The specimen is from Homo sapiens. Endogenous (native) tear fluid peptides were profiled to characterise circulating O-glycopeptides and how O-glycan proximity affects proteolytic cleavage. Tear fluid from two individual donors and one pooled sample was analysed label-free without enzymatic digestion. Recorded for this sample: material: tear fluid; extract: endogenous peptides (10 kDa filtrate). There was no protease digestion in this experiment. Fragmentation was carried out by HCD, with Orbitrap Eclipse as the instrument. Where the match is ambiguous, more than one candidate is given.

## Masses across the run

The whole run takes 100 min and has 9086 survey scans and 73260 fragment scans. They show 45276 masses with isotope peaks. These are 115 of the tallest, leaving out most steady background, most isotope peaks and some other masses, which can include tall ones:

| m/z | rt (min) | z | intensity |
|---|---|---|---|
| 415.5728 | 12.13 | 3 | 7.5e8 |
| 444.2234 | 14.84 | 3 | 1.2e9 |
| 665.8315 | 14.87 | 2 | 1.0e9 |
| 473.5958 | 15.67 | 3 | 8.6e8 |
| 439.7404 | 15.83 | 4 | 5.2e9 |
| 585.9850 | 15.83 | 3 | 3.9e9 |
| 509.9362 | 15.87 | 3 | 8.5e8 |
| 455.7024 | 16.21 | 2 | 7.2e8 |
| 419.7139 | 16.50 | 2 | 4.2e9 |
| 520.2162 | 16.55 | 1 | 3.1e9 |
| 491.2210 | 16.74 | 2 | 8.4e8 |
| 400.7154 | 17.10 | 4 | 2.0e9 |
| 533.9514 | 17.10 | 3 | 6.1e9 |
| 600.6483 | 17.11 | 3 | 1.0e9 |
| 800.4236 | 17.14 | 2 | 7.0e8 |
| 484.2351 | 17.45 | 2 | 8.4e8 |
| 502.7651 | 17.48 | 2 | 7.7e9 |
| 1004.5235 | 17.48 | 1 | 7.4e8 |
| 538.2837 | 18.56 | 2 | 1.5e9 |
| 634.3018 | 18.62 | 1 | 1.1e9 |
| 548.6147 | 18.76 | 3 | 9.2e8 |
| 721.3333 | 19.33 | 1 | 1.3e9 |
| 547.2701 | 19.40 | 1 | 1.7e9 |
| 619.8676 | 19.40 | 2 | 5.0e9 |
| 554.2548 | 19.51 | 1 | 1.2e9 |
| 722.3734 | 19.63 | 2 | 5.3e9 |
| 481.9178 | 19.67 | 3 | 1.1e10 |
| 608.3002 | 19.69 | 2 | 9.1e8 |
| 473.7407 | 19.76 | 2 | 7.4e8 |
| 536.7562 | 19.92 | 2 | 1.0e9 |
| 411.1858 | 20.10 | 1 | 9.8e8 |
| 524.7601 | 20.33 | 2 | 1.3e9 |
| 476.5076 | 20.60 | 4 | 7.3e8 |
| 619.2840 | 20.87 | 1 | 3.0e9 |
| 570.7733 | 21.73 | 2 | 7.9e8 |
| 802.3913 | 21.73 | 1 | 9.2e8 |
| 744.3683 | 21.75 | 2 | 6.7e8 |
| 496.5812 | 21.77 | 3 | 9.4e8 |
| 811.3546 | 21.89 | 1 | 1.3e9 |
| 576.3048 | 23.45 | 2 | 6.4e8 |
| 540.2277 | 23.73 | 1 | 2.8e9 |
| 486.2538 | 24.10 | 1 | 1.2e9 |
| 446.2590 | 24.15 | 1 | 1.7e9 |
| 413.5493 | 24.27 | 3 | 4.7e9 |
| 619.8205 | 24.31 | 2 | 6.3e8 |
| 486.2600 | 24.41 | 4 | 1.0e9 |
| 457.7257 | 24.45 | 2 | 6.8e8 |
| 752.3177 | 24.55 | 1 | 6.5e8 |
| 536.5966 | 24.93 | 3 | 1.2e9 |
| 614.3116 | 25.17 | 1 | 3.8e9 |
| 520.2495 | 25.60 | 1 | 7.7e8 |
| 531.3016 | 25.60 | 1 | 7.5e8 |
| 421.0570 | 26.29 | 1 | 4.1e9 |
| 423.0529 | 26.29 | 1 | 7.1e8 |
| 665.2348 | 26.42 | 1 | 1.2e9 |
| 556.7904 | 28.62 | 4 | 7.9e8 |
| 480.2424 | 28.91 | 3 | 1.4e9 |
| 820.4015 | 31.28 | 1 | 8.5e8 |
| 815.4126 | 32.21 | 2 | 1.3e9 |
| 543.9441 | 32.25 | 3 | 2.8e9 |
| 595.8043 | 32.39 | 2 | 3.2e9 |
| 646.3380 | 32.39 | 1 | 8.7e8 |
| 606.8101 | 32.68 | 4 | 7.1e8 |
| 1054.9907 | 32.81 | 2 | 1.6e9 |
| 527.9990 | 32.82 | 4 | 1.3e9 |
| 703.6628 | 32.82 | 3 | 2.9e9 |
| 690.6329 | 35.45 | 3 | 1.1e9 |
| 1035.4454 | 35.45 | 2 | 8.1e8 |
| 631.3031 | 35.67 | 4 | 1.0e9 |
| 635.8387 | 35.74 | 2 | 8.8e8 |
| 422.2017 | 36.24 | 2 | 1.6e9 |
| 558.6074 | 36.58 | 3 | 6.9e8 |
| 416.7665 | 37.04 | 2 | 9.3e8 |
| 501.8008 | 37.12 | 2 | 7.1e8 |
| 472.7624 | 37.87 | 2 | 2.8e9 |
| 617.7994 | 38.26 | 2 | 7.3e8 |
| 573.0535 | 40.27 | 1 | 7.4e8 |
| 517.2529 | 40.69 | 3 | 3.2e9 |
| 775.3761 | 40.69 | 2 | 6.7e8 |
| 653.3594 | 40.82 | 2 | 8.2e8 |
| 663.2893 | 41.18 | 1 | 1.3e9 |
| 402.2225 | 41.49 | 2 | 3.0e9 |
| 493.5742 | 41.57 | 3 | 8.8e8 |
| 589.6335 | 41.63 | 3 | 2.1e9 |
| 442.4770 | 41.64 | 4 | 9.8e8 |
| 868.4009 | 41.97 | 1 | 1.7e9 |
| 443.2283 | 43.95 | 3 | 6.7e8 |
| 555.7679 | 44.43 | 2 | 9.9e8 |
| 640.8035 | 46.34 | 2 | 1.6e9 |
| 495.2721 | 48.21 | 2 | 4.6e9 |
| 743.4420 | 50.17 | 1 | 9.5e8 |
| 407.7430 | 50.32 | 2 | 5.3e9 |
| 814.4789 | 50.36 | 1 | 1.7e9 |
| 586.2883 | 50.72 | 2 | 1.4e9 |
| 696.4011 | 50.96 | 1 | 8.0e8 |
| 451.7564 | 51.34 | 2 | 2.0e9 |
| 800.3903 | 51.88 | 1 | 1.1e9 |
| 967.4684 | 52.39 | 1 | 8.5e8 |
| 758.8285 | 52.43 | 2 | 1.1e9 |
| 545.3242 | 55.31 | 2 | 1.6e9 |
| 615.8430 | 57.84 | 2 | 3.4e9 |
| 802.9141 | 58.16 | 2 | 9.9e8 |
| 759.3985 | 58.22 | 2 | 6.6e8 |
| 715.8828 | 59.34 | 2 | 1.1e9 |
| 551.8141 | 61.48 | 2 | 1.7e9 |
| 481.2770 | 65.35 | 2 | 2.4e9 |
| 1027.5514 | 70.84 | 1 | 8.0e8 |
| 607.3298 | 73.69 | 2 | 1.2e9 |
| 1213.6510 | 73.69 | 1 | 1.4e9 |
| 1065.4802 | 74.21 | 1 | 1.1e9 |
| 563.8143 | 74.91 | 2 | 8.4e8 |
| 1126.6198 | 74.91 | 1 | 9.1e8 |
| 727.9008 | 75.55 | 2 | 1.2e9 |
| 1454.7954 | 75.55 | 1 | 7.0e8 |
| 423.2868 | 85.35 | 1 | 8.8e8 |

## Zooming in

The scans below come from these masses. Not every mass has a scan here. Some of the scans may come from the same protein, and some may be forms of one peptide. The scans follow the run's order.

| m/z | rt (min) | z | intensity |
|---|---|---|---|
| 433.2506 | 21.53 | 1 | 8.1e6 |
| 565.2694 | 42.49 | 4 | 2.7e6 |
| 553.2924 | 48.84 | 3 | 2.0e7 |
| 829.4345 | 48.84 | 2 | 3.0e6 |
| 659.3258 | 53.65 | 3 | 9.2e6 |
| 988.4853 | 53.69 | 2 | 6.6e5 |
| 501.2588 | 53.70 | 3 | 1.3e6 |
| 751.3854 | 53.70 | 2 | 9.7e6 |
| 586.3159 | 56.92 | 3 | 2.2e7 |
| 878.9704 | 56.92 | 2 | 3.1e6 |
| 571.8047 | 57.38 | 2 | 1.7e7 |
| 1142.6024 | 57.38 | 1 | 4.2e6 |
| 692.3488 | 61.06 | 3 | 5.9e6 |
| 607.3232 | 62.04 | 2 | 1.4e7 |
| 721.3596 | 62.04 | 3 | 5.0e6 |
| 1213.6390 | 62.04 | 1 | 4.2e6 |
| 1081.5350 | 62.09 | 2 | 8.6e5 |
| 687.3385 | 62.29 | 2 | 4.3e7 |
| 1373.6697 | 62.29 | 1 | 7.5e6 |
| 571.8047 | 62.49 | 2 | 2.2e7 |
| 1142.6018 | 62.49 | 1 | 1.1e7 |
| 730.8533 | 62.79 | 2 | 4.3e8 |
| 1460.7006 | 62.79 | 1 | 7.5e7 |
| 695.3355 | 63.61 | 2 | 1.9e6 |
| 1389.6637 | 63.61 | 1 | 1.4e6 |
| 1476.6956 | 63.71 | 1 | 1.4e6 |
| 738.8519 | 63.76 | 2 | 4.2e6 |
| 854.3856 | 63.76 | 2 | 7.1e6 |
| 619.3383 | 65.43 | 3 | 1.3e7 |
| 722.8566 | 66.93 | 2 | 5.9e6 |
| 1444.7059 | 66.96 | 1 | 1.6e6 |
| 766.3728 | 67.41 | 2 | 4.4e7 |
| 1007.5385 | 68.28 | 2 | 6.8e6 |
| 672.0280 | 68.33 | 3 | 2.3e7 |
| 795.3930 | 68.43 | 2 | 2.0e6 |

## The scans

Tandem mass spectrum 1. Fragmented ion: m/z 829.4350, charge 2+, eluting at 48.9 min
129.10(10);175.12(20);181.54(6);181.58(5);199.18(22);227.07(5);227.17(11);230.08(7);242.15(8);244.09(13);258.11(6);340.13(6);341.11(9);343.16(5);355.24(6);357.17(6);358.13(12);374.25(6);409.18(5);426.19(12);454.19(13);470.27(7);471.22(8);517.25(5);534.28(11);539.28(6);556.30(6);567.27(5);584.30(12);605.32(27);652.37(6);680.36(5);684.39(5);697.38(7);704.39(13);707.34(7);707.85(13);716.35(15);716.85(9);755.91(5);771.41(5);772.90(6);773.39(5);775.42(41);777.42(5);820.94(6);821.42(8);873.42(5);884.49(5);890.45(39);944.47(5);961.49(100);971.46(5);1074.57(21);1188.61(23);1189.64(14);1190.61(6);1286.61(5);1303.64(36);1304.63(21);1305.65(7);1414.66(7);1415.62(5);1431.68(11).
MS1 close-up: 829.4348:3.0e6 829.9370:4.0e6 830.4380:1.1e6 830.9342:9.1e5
Peaks accounted for: 175.12 (y1), 374.25 (y3), 534.28 (y4), 605.32 (y5), 704.39 (y6), 775.42 (y7), 890.45 (y8), 961.49 (y9), 1074.57 (y10), 1188.61 (y11), 1303.64 (y12), 716.35 (y13²⁺), 772.90 (y14²⁺), 227.17 (b2), 584.30 (b5), 873.42 (y8-NH3), 944.47 (y9-NH3), 1286.61 (y12-NH3), 1414.66 (y13-NH3), 707.34 (y13-H2O²⁺), 567.27 (b5-NH3), 680.36 (b6-NH3), 199.18 (a2), 230.08 (internal DN), 242.15 (internal LQ), 244.09 (internal QD), 258.11 (internal ADA), 358.13 (internal QDN), 471.22 (internal LQDN)
Shortlist:
1. LLQDNIADAVAC[Carbamidomethyl]AKR	99%
Protein: Lysozyme C (LYZ, P61626)

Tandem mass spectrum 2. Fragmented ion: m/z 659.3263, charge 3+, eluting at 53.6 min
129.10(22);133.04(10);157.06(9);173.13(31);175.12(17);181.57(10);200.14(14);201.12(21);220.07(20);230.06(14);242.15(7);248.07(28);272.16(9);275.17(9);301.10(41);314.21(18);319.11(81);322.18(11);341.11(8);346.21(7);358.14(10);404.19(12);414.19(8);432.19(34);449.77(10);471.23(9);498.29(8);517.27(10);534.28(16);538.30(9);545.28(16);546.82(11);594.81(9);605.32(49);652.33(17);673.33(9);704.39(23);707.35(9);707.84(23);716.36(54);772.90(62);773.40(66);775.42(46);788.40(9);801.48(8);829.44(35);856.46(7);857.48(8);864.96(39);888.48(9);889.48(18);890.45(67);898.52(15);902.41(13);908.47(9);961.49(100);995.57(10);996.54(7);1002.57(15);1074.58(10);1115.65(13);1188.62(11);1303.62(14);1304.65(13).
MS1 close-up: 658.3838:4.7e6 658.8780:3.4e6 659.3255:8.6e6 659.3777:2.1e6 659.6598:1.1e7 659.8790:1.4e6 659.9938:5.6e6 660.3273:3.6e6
Compared with scan 1, this peptide measures about 318.10 Da heavier. Recurring here: scan 1's y6, y7, y8, y9, y10, y11, y13²⁺ and y14²⁺. Shifted by that mass: that scan's b2 to 545.28 (b5 here), b5 to 902.41 (b8 here).
Peaks accounted for: 175.12 (y1), 534.28 (y4), 605.32 (y5), 704.39 (y6), 775.42 (y7), 890.45 (y8), 961.49 (y9), 1074.58 (y10), 1188.62 (y11), 594.81 (y11²⁺), 652.33 (y12²⁺), 716.36 (y13²⁺), 772.90 (y14²⁺), 829.44 (y15²⁺), 864.96 (y16²⁺), 908.47 (y17²⁺), 248.07 (b2), 319.11 (b3), 432.19 (b4), 545.28 (b5), 673.33 (b6), 902.41 (b8), 707.35 (y13-H2O²⁺), 707.84 (y13-NH3²⁺), 301.10 (b3-H2O), 133.04 (a1), 220.07 (a2), 404.19 (a4), 200.14 (internal AK), 272.16 (internal SAL), 358.14 (internal QDN), 773.40 (y14²⁺ 13C)
Shortlist:
1. C[Carbamidomethyl]SALLQDNIADAVAC[Carbamidomethyl]AKR	99%
Protein: Lysozyme C (LYZ, P61626)

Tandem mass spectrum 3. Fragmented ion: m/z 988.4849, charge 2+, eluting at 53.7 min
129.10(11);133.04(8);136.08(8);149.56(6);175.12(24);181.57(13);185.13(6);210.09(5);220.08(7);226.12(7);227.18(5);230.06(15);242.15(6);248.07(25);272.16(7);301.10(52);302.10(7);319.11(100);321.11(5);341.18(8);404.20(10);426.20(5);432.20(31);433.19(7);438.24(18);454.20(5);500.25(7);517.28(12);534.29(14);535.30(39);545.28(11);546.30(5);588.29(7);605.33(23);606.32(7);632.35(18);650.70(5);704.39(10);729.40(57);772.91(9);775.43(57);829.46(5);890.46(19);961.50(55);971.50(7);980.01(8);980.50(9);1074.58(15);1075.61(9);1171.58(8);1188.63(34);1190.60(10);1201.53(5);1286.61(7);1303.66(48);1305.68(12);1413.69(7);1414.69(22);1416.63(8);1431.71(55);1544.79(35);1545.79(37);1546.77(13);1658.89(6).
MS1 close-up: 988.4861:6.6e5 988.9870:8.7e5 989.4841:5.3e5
The same neutral mass as scan 2, in a different charge state and at about the same time. The peaks in common include scan 2's y6, y7, y8, y9, y10, y11, y14²⁺ and y15²⁺.
Peaks accounted for: 175.12 (y1), 534.29 (y4), 605.33 (y5), 704.39 (y6), 775.43 (y7), 890.46 (y8), 961.50 (y9), 1074.58 (y10), 1188.63 (y11), 1303.66 (y12), 1431.71 (y13), 1544.79 (y14), 772.91 (y14²⁺), 829.46 (y15²⁺), 248.07 (b2), 319.11 (b3), 432.20 (b4), 545.28 (b5), 588.29 (y5-NH3), 1413.69 (y13-H2O), 1414.69 (y13-NH3), 230.06 (b2-H2O), 301.10 (b3-H2O), 133.04 (a1), 220.08 (a2), 404.20 (a4), 185.13 (internal AL), 227.18 (internal LL), 272.16 (internal SAL), 1545.79 (y14 13C)
Shortlist:
1. C[Carbamidomethyl]SALLQDNIADAVAC[Carbamidomethyl]AKR	99%
Protein: Lysozyme C (LYZ, P61626)

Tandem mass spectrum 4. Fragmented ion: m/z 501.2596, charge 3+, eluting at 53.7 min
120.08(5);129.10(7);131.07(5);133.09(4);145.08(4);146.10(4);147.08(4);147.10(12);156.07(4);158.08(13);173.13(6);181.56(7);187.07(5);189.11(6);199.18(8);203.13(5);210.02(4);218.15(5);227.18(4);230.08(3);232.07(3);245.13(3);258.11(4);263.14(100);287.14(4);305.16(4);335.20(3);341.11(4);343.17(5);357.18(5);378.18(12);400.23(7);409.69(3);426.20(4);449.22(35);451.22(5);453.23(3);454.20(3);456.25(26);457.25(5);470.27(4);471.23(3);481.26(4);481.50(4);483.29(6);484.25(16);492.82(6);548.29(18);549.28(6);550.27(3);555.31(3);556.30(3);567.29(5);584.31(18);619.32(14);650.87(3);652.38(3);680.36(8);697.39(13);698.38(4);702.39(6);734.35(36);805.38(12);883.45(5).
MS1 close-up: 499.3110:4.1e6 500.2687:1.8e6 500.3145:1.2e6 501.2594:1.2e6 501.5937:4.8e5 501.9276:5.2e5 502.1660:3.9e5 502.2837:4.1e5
Compared with scan 1, this peptide measures about 156.10 Da lighter. The peaks in common include that scan's b2 and b5. Moved by the same mass: scan 1's y3 to 218.15 (y2 here), y4 to 378.18 (y3 here), y5 to 449.22 (y4 here), y6 to 548.29 (y5 here), y7 to 619.32 (y6 here).
Peaks accounted for: 218.15 (y2), 378.18 (y3), 449.22 (y4), 548.29 (y5), 619.32 (y6), 734.35 (y7), 805.38 (y8), 227.18 (b2), 470.27 (b4), 584.31 (b5), 697.39 (b6), 883.45 (b8), 453.23 (b4-NH3), 567.29 (b5-NH3), 680.36 (b6-NH3), 199.18 (a2), 258.11 (internal ADA), 357.18 (internal LQD)
Shortlist:
1. LLQDNIADAVAC[Carbamidomethyl]AK	99%
Protein: Lysozyme C (LYZ, P61626)

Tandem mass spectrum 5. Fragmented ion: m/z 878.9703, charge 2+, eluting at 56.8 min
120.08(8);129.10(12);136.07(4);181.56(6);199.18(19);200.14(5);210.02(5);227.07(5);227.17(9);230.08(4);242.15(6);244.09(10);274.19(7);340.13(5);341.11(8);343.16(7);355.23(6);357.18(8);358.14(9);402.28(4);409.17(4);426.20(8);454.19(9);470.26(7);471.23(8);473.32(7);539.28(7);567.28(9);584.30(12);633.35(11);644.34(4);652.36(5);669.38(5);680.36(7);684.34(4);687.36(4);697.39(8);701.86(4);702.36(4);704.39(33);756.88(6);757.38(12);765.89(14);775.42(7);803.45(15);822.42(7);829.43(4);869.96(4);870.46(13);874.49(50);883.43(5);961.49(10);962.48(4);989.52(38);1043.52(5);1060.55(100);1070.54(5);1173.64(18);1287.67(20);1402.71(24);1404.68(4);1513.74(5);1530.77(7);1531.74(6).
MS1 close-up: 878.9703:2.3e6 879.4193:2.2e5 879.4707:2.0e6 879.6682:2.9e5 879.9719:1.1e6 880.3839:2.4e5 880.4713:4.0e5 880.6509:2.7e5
Compared with scan 1, the neutral mass is about 99.07 Da heavier. Shared peaks include that scan's b2 and b5. Shifted by that mass: scan 1's y1 to 274.19 (y2 here), y3 to 473.32 (y4 here), y4 to 633.35 (y5 here), y5 to 704.39 (y6 here), y6 to 803.45 (y7 here).
Peaks accounted for: 274.19 (y2), 402.28 (y3), 473.32 (y4), 633.35 (y5), 704.39 (y6), 803.45 (y7), 874.49 (y8), 989.52 (y9), 1060.55 (y10), 1173.64 (y11), 1287.67 (y12), 644.34 (y12²⁺), 1402.71 (y13), 701.86 (y13²⁺), 1530.77 (y14), 765.89 (y14²⁺), 227.17 (b2), 355.23 (b3), 470.26 (b4), 584.30 (b5), 697.39 (b6), 687.36 (y6-NH3), 1043.52 (y10-NH3), 1513.74 (y14-NH3), 756.88 (y14-H2O²⁺), 567.28 (b5-NH3), 680.36 (b6-NH3), 199.18 (a2), 869.96 (p-H2O²⁺), 870.46 (p-NH3²⁺), 200.14 (internal AK), 230.08 (internal DN), 242.15 (internal LQ), 244.09 (internal QD), 343.16 (internal DNI), 357.18 (internal LQD), 358.14 (internal QDN), 702.36 (y13²⁺ 13C)
Shortlist:
1. LLQDNIADAVAC[Carbamidomethyl]AKRV	99%
Protein: Lysozyme C (LYZ, P61626)

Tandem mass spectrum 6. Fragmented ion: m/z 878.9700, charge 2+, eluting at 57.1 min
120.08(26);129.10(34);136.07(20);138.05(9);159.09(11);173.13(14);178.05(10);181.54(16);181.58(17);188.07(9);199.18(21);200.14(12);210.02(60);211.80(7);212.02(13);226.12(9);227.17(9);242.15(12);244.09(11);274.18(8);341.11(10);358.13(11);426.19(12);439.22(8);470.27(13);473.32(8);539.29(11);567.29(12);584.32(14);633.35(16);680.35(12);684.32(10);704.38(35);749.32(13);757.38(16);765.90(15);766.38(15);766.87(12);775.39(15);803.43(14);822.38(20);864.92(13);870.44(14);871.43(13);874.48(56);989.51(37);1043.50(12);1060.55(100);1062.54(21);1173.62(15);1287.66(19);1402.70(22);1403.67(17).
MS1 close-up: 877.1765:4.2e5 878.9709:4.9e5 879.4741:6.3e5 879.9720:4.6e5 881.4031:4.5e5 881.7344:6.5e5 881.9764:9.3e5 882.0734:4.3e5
The same precursor as scan 5 and at about the same time. Shared peaks include that scan's y5, y6, y8, y9, y10, y11, y13 and y14²⁺.
Peaks accounted for: 274.18 (y2), 473.32 (y4), 633.35 (y5), 704.38 (y6), 874.48 (y8), 989.51 (y9), 1060.55 (y10), 1173.62 (y11), 1402.70 (y13), 765.90 (y14²⁺), 227.17 (b2), 470.27 (b4), 757.38 (y14-NH3²⁺), 567.29 (b5-NH3), 680.35 (b6-NH3), 199.18 (a2), 200.14 (internal AK), 242.15 (internal LQ), 244.09 (internal QD), 358.13 (internal QDN)
Shortlist:
1. LLQDNIADAVAC[Carbamidomethyl]AKRV	99%
Protein: Lysozyme C (LYZ, P61626)

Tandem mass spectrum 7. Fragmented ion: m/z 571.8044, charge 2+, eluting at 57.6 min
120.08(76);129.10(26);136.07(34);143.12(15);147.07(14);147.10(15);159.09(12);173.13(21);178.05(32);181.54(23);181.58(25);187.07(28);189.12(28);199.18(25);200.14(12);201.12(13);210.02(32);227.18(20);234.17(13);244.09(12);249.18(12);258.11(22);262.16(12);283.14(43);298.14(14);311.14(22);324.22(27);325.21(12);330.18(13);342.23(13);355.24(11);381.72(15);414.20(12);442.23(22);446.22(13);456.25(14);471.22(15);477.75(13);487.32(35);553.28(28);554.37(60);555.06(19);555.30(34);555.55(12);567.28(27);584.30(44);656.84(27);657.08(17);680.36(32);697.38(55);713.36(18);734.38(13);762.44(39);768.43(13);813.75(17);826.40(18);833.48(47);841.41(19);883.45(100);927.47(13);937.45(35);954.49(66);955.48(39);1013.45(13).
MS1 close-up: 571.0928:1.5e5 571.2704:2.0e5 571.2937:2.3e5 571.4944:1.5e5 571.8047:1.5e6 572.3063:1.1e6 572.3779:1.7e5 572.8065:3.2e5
Relative to scan 4, this peptide measures about 359.16 Da lighter. The peaks in common include that scan's b2, b5, b6 and b8. Shifted by that mass: that scan's y5 to 189.12 (y2 here), y8 to 446.22 (y5 here).
Peaks accounted for: 189.12 (y2), 446.22 (y5), 227.18 (b2), 584.30 (b5), 697.38 (b6), 768.43 (b7), 883.45 (b8), 954.49 (b9), 567.28 (b5-NH3), 680.36 (b6-NH3), 937.45 (b9-NH3), 199.18 (a2), 471.22 (internal LQDN)
Shortlist:
1. LLQDNIADAVA	90%
Protein: Lysozyme C (LYZ, P61626)

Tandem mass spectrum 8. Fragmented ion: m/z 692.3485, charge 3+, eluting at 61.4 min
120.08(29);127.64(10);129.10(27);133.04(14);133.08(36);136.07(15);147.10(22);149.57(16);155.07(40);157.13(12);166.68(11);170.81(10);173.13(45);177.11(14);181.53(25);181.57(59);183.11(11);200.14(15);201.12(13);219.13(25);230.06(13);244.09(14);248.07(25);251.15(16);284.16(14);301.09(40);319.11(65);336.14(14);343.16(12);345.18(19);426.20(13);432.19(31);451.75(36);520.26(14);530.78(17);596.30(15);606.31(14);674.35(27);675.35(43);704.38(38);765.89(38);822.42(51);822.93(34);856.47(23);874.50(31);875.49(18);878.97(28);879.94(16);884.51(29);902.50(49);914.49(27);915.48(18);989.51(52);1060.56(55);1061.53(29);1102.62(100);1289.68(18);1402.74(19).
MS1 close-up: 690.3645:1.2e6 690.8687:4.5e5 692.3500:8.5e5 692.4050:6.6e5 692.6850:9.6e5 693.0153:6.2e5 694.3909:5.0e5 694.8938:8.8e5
Compared with scan 2, the neutral mass is about 99.07 Da heavier. Recurring here: that scan's b2, b3 and b4. Moved by the same mass, divided by the ion's charge: that scan's y5 to 704.38 (y6 here), y7 to 874.50 (y8 here), y8 to 989.51 (y9 here), y9 to 1060.56 (y10 here), y13²⁺ to 765.89 (y14²⁺ here).
Peaks accounted for: 704.38 (y6), 874.50 (y8), 989.51 (y9), 1060.56 (y10), 530.78 (y10²⁺), 765.89 (y14²⁺), 822.42 (y15²⁺), 878.97 (y16²⁺), 914.49 (y17²⁺), 248.07 (b2), 319.11 (b3), 432.19 (b4), 230.06 (b2-H2O), 301.09 (b3-H2O), 133.04 (a1)
Shortlist:
1. C[Carbamidomethyl]SALLQDNIADAVAC[Carbamidomethyl]AKRV	90%
Protein: Lysozyme C (LYZ, P61626)

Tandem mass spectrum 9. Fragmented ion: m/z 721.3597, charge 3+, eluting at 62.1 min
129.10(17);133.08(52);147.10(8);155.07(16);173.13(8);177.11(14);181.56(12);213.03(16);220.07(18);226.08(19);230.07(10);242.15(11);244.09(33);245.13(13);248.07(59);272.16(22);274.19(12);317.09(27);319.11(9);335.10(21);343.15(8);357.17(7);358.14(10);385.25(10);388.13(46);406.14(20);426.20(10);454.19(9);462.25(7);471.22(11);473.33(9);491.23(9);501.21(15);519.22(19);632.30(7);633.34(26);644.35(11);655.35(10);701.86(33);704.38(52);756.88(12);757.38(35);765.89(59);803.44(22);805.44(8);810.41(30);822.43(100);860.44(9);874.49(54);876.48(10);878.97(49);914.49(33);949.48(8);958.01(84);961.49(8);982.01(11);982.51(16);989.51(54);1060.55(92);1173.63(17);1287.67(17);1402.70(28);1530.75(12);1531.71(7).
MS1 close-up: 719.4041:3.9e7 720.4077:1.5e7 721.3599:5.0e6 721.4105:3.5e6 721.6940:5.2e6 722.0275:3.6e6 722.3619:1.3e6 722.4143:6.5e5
Relative to scan 8, the neutral mass is about 87.03 Da heavier. Recurring here: scan 8's y6, y8, y9, y10, y14²⁺, y15²⁺, y16²⁺ and y17²⁺. Moved by the same mass: that scan's b2 to 335.10 (b3 here), b3 to 406.14 (b4 here), b4 to 519.22 (b5 here).
Peaks accounted for: 274.19 (y2), 633.34 (y5), 704.38 (y6), 803.44 (y7), 874.49 (y8), 989.51 (y9), 1060.55 (y10), 1173.63 (y11), 1287.67 (y12), 644.35 (y12²⁺), 1402.70 (y13), 701.86 (y13²⁺), 1530.75 (y14), 765.89 (y14²⁺), 822.43 (y15²⁺), 878.97 (y16²⁺), 914.49 (y17²⁺), 958.01 (y18²⁺), 248.07 (b2), 335.10 (b3), 406.14 (b4), 519.22 (b5), 632.30 (b6), 385.25 (y3-NH3), 756.88 (y14-H2O²⁺), 757.38 (y14-NH3²⁺), 949.48 (y18-NH3²⁺), 317.09 (b3-H2O), 388.13 (b4-H2O), 501.21 (b5-H2O), 220.07 (a2), 491.23 (a5), 242.15 (internal LQ), 244.09 (internal QD), 272.16 (internal SAL), 319.11 (internal C[Carbamidomethyl]SA), 358.14 (internal QDN), 471.22 (internal LQDN)
Shortlist:
1. SC[Carbamidomethyl]SALLQDNIADAVAC[Carbamidomethyl]AKRV	99%
Protein: Lysozyme C (LYZ, P61626)

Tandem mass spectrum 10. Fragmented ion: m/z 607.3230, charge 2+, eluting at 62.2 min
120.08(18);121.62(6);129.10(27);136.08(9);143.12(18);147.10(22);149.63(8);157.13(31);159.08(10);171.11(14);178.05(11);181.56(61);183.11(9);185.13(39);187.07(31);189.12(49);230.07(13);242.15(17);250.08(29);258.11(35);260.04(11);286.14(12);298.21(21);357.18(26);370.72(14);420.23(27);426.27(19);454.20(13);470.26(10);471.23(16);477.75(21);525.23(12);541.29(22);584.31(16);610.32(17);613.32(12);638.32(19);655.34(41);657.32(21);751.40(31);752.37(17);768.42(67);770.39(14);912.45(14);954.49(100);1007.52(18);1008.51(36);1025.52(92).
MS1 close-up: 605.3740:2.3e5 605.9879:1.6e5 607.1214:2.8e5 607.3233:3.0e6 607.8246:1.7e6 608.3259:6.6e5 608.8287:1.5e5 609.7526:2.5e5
Compared with scan 7, this peptide measures about 71.04 Da heavier. Recurring here: scan 7's y2. Shifted by that mass: scan 7's b2 to 298.21 (b3 here), b5 to 655.34 (b6 here), b6 to 768.42 (b7 here), b8 to 954.49 (b9 here), b9 to 1025.52 (b10 here).
Peaks accounted for: 189.12 (y2), 185.13 (b2), 298.21 (b3), 426.27 (b4), 541.29 (b5), 655.34 (b6), 768.42 (b7), 954.49 (b9), 1025.52 (b10), 171.11 (y2-H2O), 242.15 (y3-H2O), 357.18 (y4-H2O), 638.32 (b6-NH3), 751.40 (b7-NH3), 1007.52 (b10-H2O), 1008.51 (b10-NH3), 157.13 (a2), 159.08 (internal AD-CO), 187.07 (internal AD), 230.07 (internal DN), 258.11 (internal ADA), 286.14 (internal DAV), 470.26 (internal LLQD)
Shortlist:
1. ALLQDNIADAVA	99%
Protein: Lysozyme C (LYZ, P61626)

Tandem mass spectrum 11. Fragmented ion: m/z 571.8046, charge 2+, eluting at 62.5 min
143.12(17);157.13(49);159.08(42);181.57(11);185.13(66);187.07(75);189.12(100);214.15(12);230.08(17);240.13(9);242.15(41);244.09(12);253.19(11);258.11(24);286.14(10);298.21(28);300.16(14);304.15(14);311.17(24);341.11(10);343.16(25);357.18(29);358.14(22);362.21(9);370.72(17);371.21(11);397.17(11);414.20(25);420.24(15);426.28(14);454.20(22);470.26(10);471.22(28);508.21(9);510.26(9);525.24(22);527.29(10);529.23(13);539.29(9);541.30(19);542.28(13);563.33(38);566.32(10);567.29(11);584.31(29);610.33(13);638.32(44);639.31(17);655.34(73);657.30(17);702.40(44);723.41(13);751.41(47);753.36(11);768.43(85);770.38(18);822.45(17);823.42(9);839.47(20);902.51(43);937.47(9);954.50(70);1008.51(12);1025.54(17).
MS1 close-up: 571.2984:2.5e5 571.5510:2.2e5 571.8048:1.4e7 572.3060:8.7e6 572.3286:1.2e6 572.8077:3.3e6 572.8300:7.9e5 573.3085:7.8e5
Against scan 10, this peptide measures about 71.04 Da lighter. Recurring here: that scan's b2, b3, b4, b5, b6, b7, b9 and b10.
Peaks accounted for: 189.12 (y2), 304.15 (y3), 185.13 (b2), 298.21 (b3), 426.28 (b4), 541.30 (b5), 655.34 (b6), 768.43 (b7), 839.47 (b8), 954.50 (b9), 1025.54 (b10), 286.14 (y3-H2O), 357.18 (y4-H2O), 470.26 (y5-H2O), 584.31 (y6-H2O), 638.32 (b6-NH3), 751.41 (b7-NH3), 822.45 (b8-NH3), 937.47 (b9-NH3), 1008.51 (b10-NH3), 157.13 (a2), 187.07 (internal AD), 214.15 (internal LQ-CO), 230.08 (internal DN), 242.15 (internal LQ), 244.09 (internal QD), 258.11 (internal ADA), 300.16 (internal IAD), 343.16 (internal DNI), 358.14 (internal QDN), 414.20 (internal DNIA), 471.22 (internal LQDN)
Shortlist:
1. ALLQDNIADAV	99%
Protein: Lysozyme C (LYZ, P61626)

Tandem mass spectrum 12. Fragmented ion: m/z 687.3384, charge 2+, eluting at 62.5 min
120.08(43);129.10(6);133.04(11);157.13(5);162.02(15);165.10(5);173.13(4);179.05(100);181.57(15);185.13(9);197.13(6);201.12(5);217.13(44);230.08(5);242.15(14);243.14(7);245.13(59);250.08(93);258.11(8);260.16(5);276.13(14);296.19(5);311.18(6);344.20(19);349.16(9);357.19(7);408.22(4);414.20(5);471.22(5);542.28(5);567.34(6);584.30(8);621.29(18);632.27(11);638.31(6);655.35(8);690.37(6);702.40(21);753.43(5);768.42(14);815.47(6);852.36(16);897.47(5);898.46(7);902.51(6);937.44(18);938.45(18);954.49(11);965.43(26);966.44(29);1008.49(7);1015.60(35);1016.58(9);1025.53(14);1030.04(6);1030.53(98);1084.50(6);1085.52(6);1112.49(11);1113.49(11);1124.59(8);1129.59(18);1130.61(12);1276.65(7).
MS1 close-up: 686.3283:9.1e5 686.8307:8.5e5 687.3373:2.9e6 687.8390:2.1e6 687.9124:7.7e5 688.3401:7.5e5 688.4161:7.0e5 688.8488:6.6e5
Relative to scan 10, this peptide measures about 160.03 Da heavier. Recurring here: that scan's b2, b6, b7, b9 and b10. Moved by the same mass: that scan's y2 to 349.16 (y3 here).
Peaks accounted for: 179.05 (y1), 250.08 (y2), 349.16 (y3), 185.13 (b2), 655.35 (b6), 768.42 (b7), 954.49 (b9), 1025.53 (b10), 1124.59 (b11), 638.31 (b6-NH3), 1008.49 (b10-NH3), 157.13 (a2), 242.15 (internal AVA), 258.11 (internal ADA), 414.20 (internal DNIA), 133.04 (immonium C(cam))
Shortlist:
1. ALLQDNIADAVAC[Carbamidomethyl]	99%
Protein: Lysozyme C (LYZ, P61626)

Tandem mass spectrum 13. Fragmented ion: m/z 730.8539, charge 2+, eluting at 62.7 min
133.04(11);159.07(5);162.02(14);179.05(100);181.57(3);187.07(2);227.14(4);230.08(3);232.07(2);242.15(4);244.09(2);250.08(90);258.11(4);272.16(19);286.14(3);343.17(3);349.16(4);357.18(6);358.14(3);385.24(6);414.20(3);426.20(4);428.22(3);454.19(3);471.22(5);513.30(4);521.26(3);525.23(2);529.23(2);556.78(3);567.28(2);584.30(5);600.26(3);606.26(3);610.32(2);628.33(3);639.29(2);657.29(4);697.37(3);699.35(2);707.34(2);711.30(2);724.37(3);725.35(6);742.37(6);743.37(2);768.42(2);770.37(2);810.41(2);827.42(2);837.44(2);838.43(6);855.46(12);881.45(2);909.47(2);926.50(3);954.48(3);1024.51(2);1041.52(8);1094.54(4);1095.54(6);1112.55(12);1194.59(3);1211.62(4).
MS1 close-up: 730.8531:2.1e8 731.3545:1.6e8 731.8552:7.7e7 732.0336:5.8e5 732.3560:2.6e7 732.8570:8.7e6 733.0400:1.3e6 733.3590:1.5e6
Compared with scan 12, the neutral mass is about 87.03 Da heavier. Recurring here: that scan's y1, y2 and y3. Shifted by that mass: that scan's b2 to 272.16 (b3 here), b6 to 742.37 (b7 here), b7 to 855.46 (b8 here), b9 to 1041.52 (b10 here), b10 to 1112.55 (b11 here).
Peaks accounted for: 179.05 (y1), 250.08 (y2), 349.16 (y3), 606.26 (y6), 159.07 (b2), 272.16 (b3), 385.24 (b4), 513.30 (b5), 628.33 (b6), 742.37 (b7), 855.46 (b8), 926.50 (b9), 1041.52 (b10), 1112.55 (b11), 1211.62 (b12), 232.07 (y2-H2O), 610.32 (b6-H2O), 724.37 (b7-H2O), 725.35 (b7-NH3), 837.44 (b8-H2O), 838.43 (b8-NH3), 909.47 (b9-NH3), 1024.51 (b10-NH3), 1094.54 (b11-H2O), 1095.54 (b11-NH3), 1194.59 (b12-NH3), 187.07 (internal AD), 230.08 (internal DN), 242.15 (internal LQ), 244.09 (internal QD), 258.11 (internal ADA), 286.14 (internal DAV), 357.18 (internal LQD), 358.14 (internal QDN), 471.22 (internal LQDN), 133.04 (immonium C(cam))
Shortlist:
1. SALLQDNIADAVAC[Carbamidomethyl]	99%
Protein: Lysozyme C (LYZ, P61626)

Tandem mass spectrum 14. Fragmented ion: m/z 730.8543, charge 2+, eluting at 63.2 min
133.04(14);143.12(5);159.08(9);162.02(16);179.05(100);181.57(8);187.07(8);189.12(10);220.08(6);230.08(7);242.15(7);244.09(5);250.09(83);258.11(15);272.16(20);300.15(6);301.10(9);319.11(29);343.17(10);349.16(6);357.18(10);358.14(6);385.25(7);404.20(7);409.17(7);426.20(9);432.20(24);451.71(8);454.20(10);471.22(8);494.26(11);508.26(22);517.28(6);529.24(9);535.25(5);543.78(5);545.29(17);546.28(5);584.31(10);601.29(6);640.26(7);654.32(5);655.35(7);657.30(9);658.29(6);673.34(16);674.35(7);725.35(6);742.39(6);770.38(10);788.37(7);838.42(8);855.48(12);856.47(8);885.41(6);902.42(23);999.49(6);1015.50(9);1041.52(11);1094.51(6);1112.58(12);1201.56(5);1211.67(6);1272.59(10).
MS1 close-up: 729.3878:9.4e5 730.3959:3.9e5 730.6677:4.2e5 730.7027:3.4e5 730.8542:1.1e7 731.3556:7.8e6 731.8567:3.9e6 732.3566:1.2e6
Against scan 10, the neutral mass is about 247.06 Da heavier. Recurring here: that scan's y2. Moved by the same mass: that scan's b2 to 432.20 (b4 here), b3 to 545.29 (b5 here), b4 to 673.34 (b6 here), b5 to 788.37 (b7 here), b6 to 902.42 (b8 here).
Peaks accounted for: 189.12 (y2), 319.11 (b3), 432.20 (b4), 545.29 (b5), 673.34 (b6), 788.37 (b7), 902.42 (b8), 1015.50 (b9), 1201.56 (b11), 1272.59 (b12), 242.15 (y3-H2O), 357.18 (y4-H2O), 655.35 (y7-H2O), 770.38 (y8-H2O), 301.10 (b3-H2O), 133.04 (a1), 220.08 (a2), 404.20 (a4), 258.11 (internal ADA), 272.16 (internal SAL), 343.17 (internal DNI), 358.14 (internal QDN), 385.25 (internal SALL)
Shortlist:
1. C[Carbamidomethyl]SALLQDNIADAVA	99%
Protein: Lysozyme C (LYZ, P61626)

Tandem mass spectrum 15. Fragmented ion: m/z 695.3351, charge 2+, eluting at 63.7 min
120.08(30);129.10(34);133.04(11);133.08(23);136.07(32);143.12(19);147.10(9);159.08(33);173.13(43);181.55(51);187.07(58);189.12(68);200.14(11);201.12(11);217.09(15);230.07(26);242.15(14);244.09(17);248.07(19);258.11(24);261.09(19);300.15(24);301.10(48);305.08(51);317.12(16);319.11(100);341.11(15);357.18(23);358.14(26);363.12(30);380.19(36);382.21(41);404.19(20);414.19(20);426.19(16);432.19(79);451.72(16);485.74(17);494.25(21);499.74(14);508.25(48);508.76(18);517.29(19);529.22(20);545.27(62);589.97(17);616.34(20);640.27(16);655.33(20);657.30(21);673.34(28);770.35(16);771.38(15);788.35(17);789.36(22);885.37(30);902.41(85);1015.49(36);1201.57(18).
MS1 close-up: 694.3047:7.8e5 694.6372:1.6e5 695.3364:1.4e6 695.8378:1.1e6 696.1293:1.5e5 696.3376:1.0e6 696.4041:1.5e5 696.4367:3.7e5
Compared with scan 14, this peptide measures about 71.04 Da lighter. The peaks in common include that scan's b3, b4, b5, b6, b8, b9 and b11.
Peaks accounted for: 189.12 (y2), 248.07 (b2), 319.11 (b3), 432.19 (b4), 545.27 (b5), 673.34 (b6), 788.35 (b7), 902.41 (b8), 1015.49 (b9), 1201.57 (b11), 357.18 (y4-H2O), 301.10 (b3-H2O), 414.19 (b4-H2O), 655.33 (b6-H2O), 770.35 (b7-H2O), 885.37 (b8-NH3), 133.04 (a1), 404.19 (a4), 258.11 (internal ADA), 300.15 (internal IAD)
Shortlist:
1. C[Carbamidomethyl]SALLQDNIADAV	99%
Protein: Lysozyme C (LYZ, P61626)

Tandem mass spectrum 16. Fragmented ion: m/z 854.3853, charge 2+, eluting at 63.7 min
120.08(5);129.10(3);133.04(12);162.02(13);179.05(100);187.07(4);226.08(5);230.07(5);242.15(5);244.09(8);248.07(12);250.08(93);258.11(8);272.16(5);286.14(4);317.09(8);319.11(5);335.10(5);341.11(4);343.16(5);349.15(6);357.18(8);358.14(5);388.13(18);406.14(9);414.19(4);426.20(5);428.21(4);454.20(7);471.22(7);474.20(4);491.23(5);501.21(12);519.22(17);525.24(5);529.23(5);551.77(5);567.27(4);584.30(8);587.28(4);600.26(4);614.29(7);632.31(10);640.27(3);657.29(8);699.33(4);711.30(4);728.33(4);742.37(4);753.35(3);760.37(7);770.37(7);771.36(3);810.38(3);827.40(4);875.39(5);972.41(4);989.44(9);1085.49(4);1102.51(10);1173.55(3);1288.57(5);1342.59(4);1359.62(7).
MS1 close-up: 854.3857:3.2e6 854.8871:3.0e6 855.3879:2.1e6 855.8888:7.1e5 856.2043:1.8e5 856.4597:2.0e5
Against scan 13, the neutral mass is about 247.06 Da heavier. The peaks in common include that scan's y1, y2 and y3. Moved by the same mass: scan 13's b2 to 406.14 (b4 here), b3 to 519.22 (b5 here), b4 to 632.31 (b6 here), b5 to 760.37 (b7 here), b6 to 875.39 (b8 here).
Peaks accounted for: 179.05 (y1), 250.08 (y2), 349.15 (y3), 248.07 (b2), 335.10 (b3), 406.14 (b4), 519.22 (b5), 632.31 (b6), 760.37 (b7), 875.39 (b8), 989.44 (b9), 1102.51 (b10), 1173.55 (b11), 1288.57 (b12), 1359.62 (b13), 317.09 (b3-H2O), 388.13 (b4-H2O), 501.21 (b5-H2O), 614.29 (b6-H2O), 742.37 (b7-H2O), 972.41 (b9-NH3), 1085.49 (b10-NH3), 1342.59 (b13-NH3), 491.23 (a5), 187.07 (internal AD), 230.07 (internal DN), 242.15 (internal LQ), 244.09 (internal QD), 258.11 (internal ADA), 272.16 (internal SAL), 286.14 (internal DAV), 319.11 (internal C[Carbamidomethyl]SA), 343.16 (internal DNI), 357.18 (internal LQD), 358.14 (internal QDN), 471.22 (internal LQDN), 133.04 (immonium C(cam))
Shortlist:
1. SC[Carbamidomethyl]SALLQDNIADAVAC[Carbamidomethyl]	99%
Protein: Lysozyme C (LYZ, P61626)

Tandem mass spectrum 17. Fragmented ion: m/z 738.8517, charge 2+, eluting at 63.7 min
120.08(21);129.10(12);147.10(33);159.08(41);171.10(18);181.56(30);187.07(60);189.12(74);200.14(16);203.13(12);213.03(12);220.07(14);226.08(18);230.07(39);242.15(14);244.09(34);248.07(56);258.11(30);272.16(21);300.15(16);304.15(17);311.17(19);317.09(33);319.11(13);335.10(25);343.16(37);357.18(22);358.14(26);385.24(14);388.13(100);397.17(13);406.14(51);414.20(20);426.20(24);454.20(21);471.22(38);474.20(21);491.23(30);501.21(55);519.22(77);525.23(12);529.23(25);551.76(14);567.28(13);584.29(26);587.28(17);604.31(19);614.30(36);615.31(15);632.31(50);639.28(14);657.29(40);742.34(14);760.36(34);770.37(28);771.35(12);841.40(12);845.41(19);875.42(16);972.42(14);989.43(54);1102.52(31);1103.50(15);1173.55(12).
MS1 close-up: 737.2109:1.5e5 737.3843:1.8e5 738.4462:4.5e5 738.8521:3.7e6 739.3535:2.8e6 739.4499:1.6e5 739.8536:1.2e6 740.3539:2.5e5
Relative to scan 15, this peptide measures about 87.03 Da heavier. Shared peaks include that scan's y2. Shifted by that mass: that scan's b2 to 335.10 (b3 here), b3 to 406.14 (b4 here), b4 to 519.22 (b5 here), b5 to 632.31 (b6 here), b6 to 760.36 (b7 here).
Peaks accounted for: 189.12 (y2), 304.15 (y3), 845.41 (y8), 248.07 (b2), 335.10 (b3), 406.14 (b4), 519.22 (b5), 632.31 (b6), 760.36 (b7), 989.43 (b9), 1102.52 (b10), 1173.55 (b11), 357.18 (y4-H2O), 317.09 (b3-H2O), 388.13 (b4-H2O), 501.21 (b5-H2O), 614.30 (b6-H2O), 220.07 (a2), 491.23 (a5), 604.31 (a6), 159.08 (internal SA), 187.07 (internal AD), 230.07 (internal DN), 242.15 (internal LQ), 244.09 (internal QD), 258.11 (internal ADA), 272.16 (internal SAL), 343.16 (internal DNI), 358.14 (internal QDN), 385.24 (internal SALL), 414.20 (internal DNIA), 471.22 (internal LQDN)
Shortlist:
1. SC[Carbamidomethyl]SALLQDNIADAV	99%
Protein: Lysozyme C (LYZ, P61626)

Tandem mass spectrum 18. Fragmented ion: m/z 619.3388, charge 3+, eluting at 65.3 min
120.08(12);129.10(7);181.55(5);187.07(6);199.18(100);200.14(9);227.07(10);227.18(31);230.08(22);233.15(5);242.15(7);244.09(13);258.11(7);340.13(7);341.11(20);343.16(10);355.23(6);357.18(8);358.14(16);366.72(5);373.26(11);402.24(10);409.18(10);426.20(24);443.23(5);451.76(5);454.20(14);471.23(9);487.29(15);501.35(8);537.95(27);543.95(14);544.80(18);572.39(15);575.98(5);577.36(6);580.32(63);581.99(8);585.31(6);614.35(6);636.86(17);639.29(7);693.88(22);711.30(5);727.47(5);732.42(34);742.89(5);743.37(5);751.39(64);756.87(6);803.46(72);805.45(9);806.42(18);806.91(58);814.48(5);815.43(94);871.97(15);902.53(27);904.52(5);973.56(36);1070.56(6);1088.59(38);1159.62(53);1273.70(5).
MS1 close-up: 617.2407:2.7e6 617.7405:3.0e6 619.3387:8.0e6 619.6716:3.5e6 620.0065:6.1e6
Compared with scan 5, this peptide measures about 99.07 Da heavier. Shared peaks include that scan's b2 and b3. Shifted by that mass: scan 5's y2 to 373.26 (y3 here), y3 to 501.35 (y4 here), y4 to 572.39 (y5 here), y5 to 732.42 (y6 here), y6 to 803.46 (y7 here).
Peaks accounted for: 373.26 (y3), 501.35 (y4), 572.39 (y5), 732.42 (y6), 366.72 (y6²⁺), 803.46 (y7), 402.24 (y7²⁺), 902.53 (y8), 451.76 (y8²⁺), 973.56 (y9), 487.29 (y9²⁺), 1088.59 (y10), 544.80 (y10²⁺), 1159.62 (y11), 580.32 (y11²⁺), 636.86 (y12²⁺), 693.88 (y13²⁺), 751.39 (y14²⁺), 815.43 (y15²⁺), 543.95 (y15³⁺), 871.97 (y16²⁺), 227.18 (b2), 355.23 (b3), 742.89 (y14-NH3²⁺), 806.42 (y15-H2O²⁺), 806.91 (y15-NH3²⁺), 199.18 (a2), 187.07 (internal AD), 200.14 (internal AK), 230.08 (internal DN), 242.15 (internal LQ), 244.09 (internal QD), 258.11 (internal ADA), 343.16 (internal DNI), 357.18 (internal LQD), 358.14 (internal QDN)
Shortlist:
1. LLQDNIADAVAC[Carbamidomethyl]AKRVV	99%
Protein: Lysozyme C (LYZ, P61626)

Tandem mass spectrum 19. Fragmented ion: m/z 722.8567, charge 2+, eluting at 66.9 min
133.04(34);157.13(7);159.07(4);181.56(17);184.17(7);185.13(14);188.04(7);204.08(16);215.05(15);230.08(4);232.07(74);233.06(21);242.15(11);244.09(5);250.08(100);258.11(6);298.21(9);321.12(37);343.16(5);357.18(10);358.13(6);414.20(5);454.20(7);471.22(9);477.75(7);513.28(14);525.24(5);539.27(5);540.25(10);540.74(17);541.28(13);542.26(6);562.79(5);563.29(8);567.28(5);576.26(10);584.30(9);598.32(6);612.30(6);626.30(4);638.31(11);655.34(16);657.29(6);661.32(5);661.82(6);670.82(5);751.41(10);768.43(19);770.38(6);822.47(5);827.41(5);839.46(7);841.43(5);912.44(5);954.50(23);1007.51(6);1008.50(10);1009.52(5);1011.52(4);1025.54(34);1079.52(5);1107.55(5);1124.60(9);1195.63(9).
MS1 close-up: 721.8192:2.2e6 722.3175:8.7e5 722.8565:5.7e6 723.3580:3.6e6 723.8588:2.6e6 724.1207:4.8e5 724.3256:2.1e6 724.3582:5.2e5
Relative to scan 12, the neutral mass is about 71.04 Da heavier. Recurring here: scan 12's b2, b6, b7, b9, b10 and b11. Moved by the same mass: that scan's y1 to 250.08 (y2 here), y2 to 321.12 (y3 here).
Peaks accounted for: 250.08 (y2), 321.12 (y3), 185.13 (b2), 298.21 (b3), 655.34 (b6), 768.43 (b7), 839.46 (b8), 954.50 (b9), 1025.54 (b10), 1124.60 (b11), 1195.63 (b12), 232.07 (y2-H2O), 638.31 (b6-NH3), 751.41 (b7-NH3), 1007.51 (b10-H2O), 1008.50 (b10-NH3), 1107.55 (b11-NH3), 157.13 (a2), 230.08 (internal DN), 242.15 (internal LQ), 244.09 (internal QD), 357.18 (internal LQD), 358.13 (internal QDN), 414.20 (internal DNIA), 133.04 (immonium C(cam))
Shortlist:
1. ALLQDNIADAVAC[Carbamidomethyl]A	99%
Protein: Lysozyme C (LYZ, P61626)

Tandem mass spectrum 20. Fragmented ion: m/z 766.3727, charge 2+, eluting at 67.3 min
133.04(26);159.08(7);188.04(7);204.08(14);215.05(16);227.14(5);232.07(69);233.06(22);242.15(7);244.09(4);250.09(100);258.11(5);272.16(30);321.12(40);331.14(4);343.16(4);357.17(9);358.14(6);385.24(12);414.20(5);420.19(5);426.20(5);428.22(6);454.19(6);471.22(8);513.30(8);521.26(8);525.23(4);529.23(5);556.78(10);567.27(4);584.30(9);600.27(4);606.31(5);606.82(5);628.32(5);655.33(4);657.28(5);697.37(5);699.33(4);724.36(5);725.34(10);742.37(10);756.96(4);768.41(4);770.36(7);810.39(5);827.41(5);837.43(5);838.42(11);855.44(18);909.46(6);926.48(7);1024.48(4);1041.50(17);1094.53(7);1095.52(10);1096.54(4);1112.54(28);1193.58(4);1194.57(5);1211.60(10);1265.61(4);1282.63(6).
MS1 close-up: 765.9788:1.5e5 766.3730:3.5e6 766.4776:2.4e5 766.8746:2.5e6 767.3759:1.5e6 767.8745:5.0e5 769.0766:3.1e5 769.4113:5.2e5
Against scan 13, this peptide measures about 71.04 Da heavier. Recurring here: scan 13's b5, b6, b7, b8, b9, b10, b11 and b12. Moved by the same mass: scan 13's y1 to 250.09 (y2 here), y2 to 321.12 (y3 here), y3 to 420.19 (y4 here).
Peaks accounted for: 250.09 (y2), 321.12 (y3), 420.19 (y4), 159.08 (b2), 272.16 (b3), 385.24 (b4), 513.30 (b5), 628.32 (b6), 742.37 (b7), 855.44 (b8), 926.48 (b9), 1041.50 (b10), 1112.54 (b11), 1211.60 (b12), 232.07 (y2-H2O), 724.36 (b7-H2O), 725.34 (b7-NH3), 837.43 (b8-H2O), 838.42 (b8-NH3), 909.46 (b9-NH3), 1024.48 (b10-NH3), 1094.53 (b11-H2O), 1095.52 (b11-NH3), 1194.57 (b12-NH3), 1265.61 (b13-NH3), 242.15 (internal LQ), 244.09 (internal QD), 258.11 (internal ADA), 331.14 (internal VAC[Carbamidomethyl]), 357.17 (internal LQD), 471.22 (internal LQDN), 133.04 (immonium C(cam))
Shortlist:
1. SALLQDNIADAVAC[Carbamidomethyl]A	99%
Protein: Lysozyme C (LYZ, P61626)

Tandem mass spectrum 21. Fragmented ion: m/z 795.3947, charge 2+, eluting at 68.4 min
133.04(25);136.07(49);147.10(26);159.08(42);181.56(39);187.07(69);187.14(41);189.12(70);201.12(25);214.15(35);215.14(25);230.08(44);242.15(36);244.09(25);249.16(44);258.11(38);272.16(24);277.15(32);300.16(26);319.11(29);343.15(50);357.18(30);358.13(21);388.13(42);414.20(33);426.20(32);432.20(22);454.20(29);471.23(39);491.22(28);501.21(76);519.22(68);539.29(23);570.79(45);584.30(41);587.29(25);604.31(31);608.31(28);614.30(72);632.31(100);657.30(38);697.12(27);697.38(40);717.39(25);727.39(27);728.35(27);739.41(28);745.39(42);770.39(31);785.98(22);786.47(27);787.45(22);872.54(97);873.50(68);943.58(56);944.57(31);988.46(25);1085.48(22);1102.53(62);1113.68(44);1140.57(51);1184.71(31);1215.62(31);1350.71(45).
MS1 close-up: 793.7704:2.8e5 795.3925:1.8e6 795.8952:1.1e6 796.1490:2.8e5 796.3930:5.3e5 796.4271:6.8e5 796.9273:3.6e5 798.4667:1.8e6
Against scan 17, this peptide measures about 113.09 Da heavier. The peaks in common include scan 17's y2. Moved by the same mass: scan 17's b4 to 519.22 (b5 here), b5 to 632.31 (b6 here), b6 to 745.39 (b7 here), b9 to 1102.53 (b10 here), b10 to 1215.62 (b11 here).
Peaks accounted for: 189.12 (y2), 201.12 (b2), 519.22 (b5), 632.31 (b6), 745.39 (b7), 988.46 (b9), 1102.53 (b10), 1215.62 (b11), 357.18 (y4-H2O), 584.30 (y6-H2O), 501.21 (b5-H2O), 614.30 (b6-H2O), 727.39 (b7-H2O), 1085.48 (b10-NH3), 604.31 (a6), 717.39 (a7), 258.11 (internal ADA), 272.16 (internal SAL), 300.16 (internal IAD), 319.11 (internal C[Carbamidomethyl]SA), 358.13 (internal QDN), 414.20 (internal DNIA), 133.04 (immonium C(cam))
Shortlist:
1. LSC[Carbamidomethyl]SALLQDNIADAV	99%
Protein: Lysozyme C (LYZ, P61626)

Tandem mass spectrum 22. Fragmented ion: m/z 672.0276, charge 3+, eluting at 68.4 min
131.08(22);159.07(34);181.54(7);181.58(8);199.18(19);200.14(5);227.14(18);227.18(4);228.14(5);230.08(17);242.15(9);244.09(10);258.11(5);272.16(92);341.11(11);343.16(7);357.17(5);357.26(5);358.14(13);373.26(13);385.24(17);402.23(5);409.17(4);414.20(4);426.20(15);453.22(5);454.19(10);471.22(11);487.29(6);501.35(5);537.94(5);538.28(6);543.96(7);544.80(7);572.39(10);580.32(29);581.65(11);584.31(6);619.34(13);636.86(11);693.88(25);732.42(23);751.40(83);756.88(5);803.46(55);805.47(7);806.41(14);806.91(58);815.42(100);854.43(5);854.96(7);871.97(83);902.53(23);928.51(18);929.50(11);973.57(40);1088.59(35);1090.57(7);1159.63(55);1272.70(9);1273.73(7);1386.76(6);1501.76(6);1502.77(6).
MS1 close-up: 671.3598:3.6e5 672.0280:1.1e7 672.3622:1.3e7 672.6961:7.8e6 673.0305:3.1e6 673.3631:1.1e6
Relative to scan 18, this peptide measures about 158.07 Da heavier. Recurring here: that scan's y10²⁺, y11, y11²⁺, y12²⁺, y13²⁺, y14²⁺, y15²⁺ and y16²⁺. Shifted by that mass: that scan's b2 to 385.24 (b4 here).
Peaks accounted for: 373.26 (y3), 501.35 (y4), 572.39 (y5), 732.42 (y6), 803.46 (y7), 402.23 (y7²⁺), 902.53 (y8), 973.57 (y9), 487.29 (y9²⁺), 1088.59 (y10), 544.80 (y10²⁺), 1159.63 (y11), 580.32 (y11²⁺), 1272.70 (y12), 636.86 (y12²⁺), 1386.76 (y13), 693.88 (y13²⁺), 1501.76 (y14), 751.40 (y14²⁺), 815.42 (y15²⁺), 871.97 (y16²⁺), 581.65 (y16³⁺), 928.51 (y17²⁺), 619.34 (y17³⁺), 159.07 (b2), 272.16 (b3), 385.24 (b4), 806.41 (y15-H2O²⁺), 806.91 (y15-NH3²⁺), 131.08 (a2), 200.14 (internal AK), 228.14 (internal NI), 230.08 (internal DN), 244.09 (internal QD), 258.11 (internal ADA), 343.16 (internal DNI), 358.14 (internal QDN), 414.20 (internal DNIA), 471.22 (internal LQDN), 1502.77 (y14 13C)
Shortlist:
1. SALLQDNIADAVAC[Carbamidomethyl]AKRVV	99%
Protein: Lysozyme C (LYZ, P61626)

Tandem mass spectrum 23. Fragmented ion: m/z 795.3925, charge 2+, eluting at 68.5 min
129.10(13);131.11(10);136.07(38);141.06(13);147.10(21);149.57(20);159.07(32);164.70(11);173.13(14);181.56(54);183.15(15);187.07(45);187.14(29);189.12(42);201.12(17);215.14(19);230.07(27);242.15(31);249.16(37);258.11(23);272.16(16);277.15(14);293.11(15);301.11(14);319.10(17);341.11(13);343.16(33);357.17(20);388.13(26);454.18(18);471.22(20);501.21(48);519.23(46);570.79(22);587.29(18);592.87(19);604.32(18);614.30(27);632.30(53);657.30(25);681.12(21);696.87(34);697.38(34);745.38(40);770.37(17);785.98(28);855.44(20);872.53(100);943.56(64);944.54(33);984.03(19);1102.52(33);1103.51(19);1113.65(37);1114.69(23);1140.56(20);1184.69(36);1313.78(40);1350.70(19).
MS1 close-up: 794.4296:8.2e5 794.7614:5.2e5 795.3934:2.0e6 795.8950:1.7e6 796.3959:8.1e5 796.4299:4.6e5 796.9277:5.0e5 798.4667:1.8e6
Same precursor as scan 21 and at about the same time. The peaks in common include that scan's b2, b5, b6, b7, b10 and y2.
Peaks accounted for: 189.12 (y2), 201.12 (b2), 519.23 (b5), 632.30 (b6), 745.38 (b7), 1102.52 (b10), 357.17 (y4-H2O), 501.21 (b5-H2O), 614.30 (b6-H2O), 855.44 (b8-H2O), 173.13 (a2), 258.11 (internal ADA), 272.16 (internal SAL), 343.16 (internal DNI), 471.22 (internal LQDN)
Shortlist:
1. LSC[Carbamidomethyl]SALLQDNIADAV	90%
Protein: Lysozyme C (LYZ, P61626)

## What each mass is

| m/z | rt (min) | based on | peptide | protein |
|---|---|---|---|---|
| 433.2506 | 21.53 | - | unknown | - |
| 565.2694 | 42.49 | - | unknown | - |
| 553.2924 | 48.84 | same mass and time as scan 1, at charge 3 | LLQDNIADAVAC[Carbamidomethyl]AKR | LYZ |
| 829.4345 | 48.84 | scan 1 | LLQDNIADAVAC[Carbamidomethyl]AKR | LYZ |
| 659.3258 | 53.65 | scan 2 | C[Carbamidomethyl]SALLQDNIADAVAC[Carbamidomethyl]AKR | LYZ |
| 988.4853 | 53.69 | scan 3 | C[Carbamidomethyl]SALLQDNIADAVAC[Carbamidomethyl]AKR | LYZ |
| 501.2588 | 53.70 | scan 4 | LLQDNIADAVAC[Carbamidomethyl]AK | LYZ |
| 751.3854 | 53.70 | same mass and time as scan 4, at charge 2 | LLQDNIADAVAC[Carbamidomethyl]AK | LYZ |
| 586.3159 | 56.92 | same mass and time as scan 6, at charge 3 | LLQDNIADAVAC[Carbamidomethyl]AKRV | LYZ |
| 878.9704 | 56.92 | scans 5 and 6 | LLQDNIADAVAC[Carbamidomethyl]AKRV | LYZ |
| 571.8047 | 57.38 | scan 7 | LLQDNIADAVA | LYZ |
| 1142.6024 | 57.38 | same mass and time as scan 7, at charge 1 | LLQDNIADAVA | LYZ |
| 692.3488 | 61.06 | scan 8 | C[Carbamidomethyl]SALLQDNIADAVAC[Carbamidomethyl]AKRV | LYZ |
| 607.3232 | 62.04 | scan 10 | ALLQDNIADAVA | LYZ |
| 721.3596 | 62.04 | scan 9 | SC[Carbamidomethyl]SALLQDNIADAVAC[Carbamidomethyl]AKRV | LYZ |
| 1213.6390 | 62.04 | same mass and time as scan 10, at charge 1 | ALLQDNIADAVA | LYZ |
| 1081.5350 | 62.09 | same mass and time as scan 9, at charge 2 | SC[Carbamidomethyl]SALLQDNIADAVAC[Carbamidomethyl]AKRV | LYZ |
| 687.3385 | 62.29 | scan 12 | ALLQDNIADAVAC[Carbamidomethyl] | LYZ |
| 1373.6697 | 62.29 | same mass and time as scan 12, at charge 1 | ALLQDNIADAVAC[Carbamidomethyl] | LYZ |
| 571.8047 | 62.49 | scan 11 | ALLQDNIADAV | LYZ |
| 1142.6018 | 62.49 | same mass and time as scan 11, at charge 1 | ALLQDNIADAV | LYZ |
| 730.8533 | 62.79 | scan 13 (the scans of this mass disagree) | SALLQDNIADAVAC[Carbamidomethyl] | LYZ |
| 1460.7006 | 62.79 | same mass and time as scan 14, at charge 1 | C[Carbamidomethyl]SALLQDNIADAVA | LYZ |
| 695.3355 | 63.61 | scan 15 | C[Carbamidomethyl]SALLQDNIADAV | LYZ |
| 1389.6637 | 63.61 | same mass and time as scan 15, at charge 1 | C[Carbamidomethyl]SALLQDNIADAV | LYZ |
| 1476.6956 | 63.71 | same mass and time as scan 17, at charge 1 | SC[Carbamidomethyl]SALLQDNIADAV | LYZ |
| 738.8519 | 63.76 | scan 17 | SC[Carbamidomethyl]SALLQDNIADAV | LYZ |
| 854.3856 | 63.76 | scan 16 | SC[Carbamidomethyl]SALLQDNIADAVAC[Carbamidomethyl] | LYZ |
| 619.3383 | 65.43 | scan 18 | LLQDNIADAVAC[Carbamidomethyl]AKRVV | LYZ |
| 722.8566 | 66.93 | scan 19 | ALLQDNIADAVAC[Carbamidomethyl]A | LYZ |
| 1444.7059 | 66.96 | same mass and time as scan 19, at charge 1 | ALLQDNIADAVAC[Carbamidomethyl]A | LYZ |
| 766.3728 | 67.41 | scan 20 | SALLQDNIADAVAC[Carbamidomethyl]A | LYZ |
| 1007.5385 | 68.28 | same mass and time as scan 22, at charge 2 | SALLQDNIADAVAC[Carbamidomethyl]AKRVV | LYZ |
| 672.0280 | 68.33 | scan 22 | SALLQDNIADAVAC[Carbamidomethyl]AKRVV | LYZ |
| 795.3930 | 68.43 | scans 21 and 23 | LSC[Carbamidomethyl]SALLQDNIADAV | LYZ |

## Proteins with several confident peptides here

- Scans 1, 2, 3, 4, 5, 6, 7, 8, 9, 10, 11, 12, 13, 14, 15, 16, 17, 18, 19, 20, 21, 22 and 23: 20 peptides of Lysozyme C (LYZ, P61626). These scans cover residues 97-118 of its 148 residues.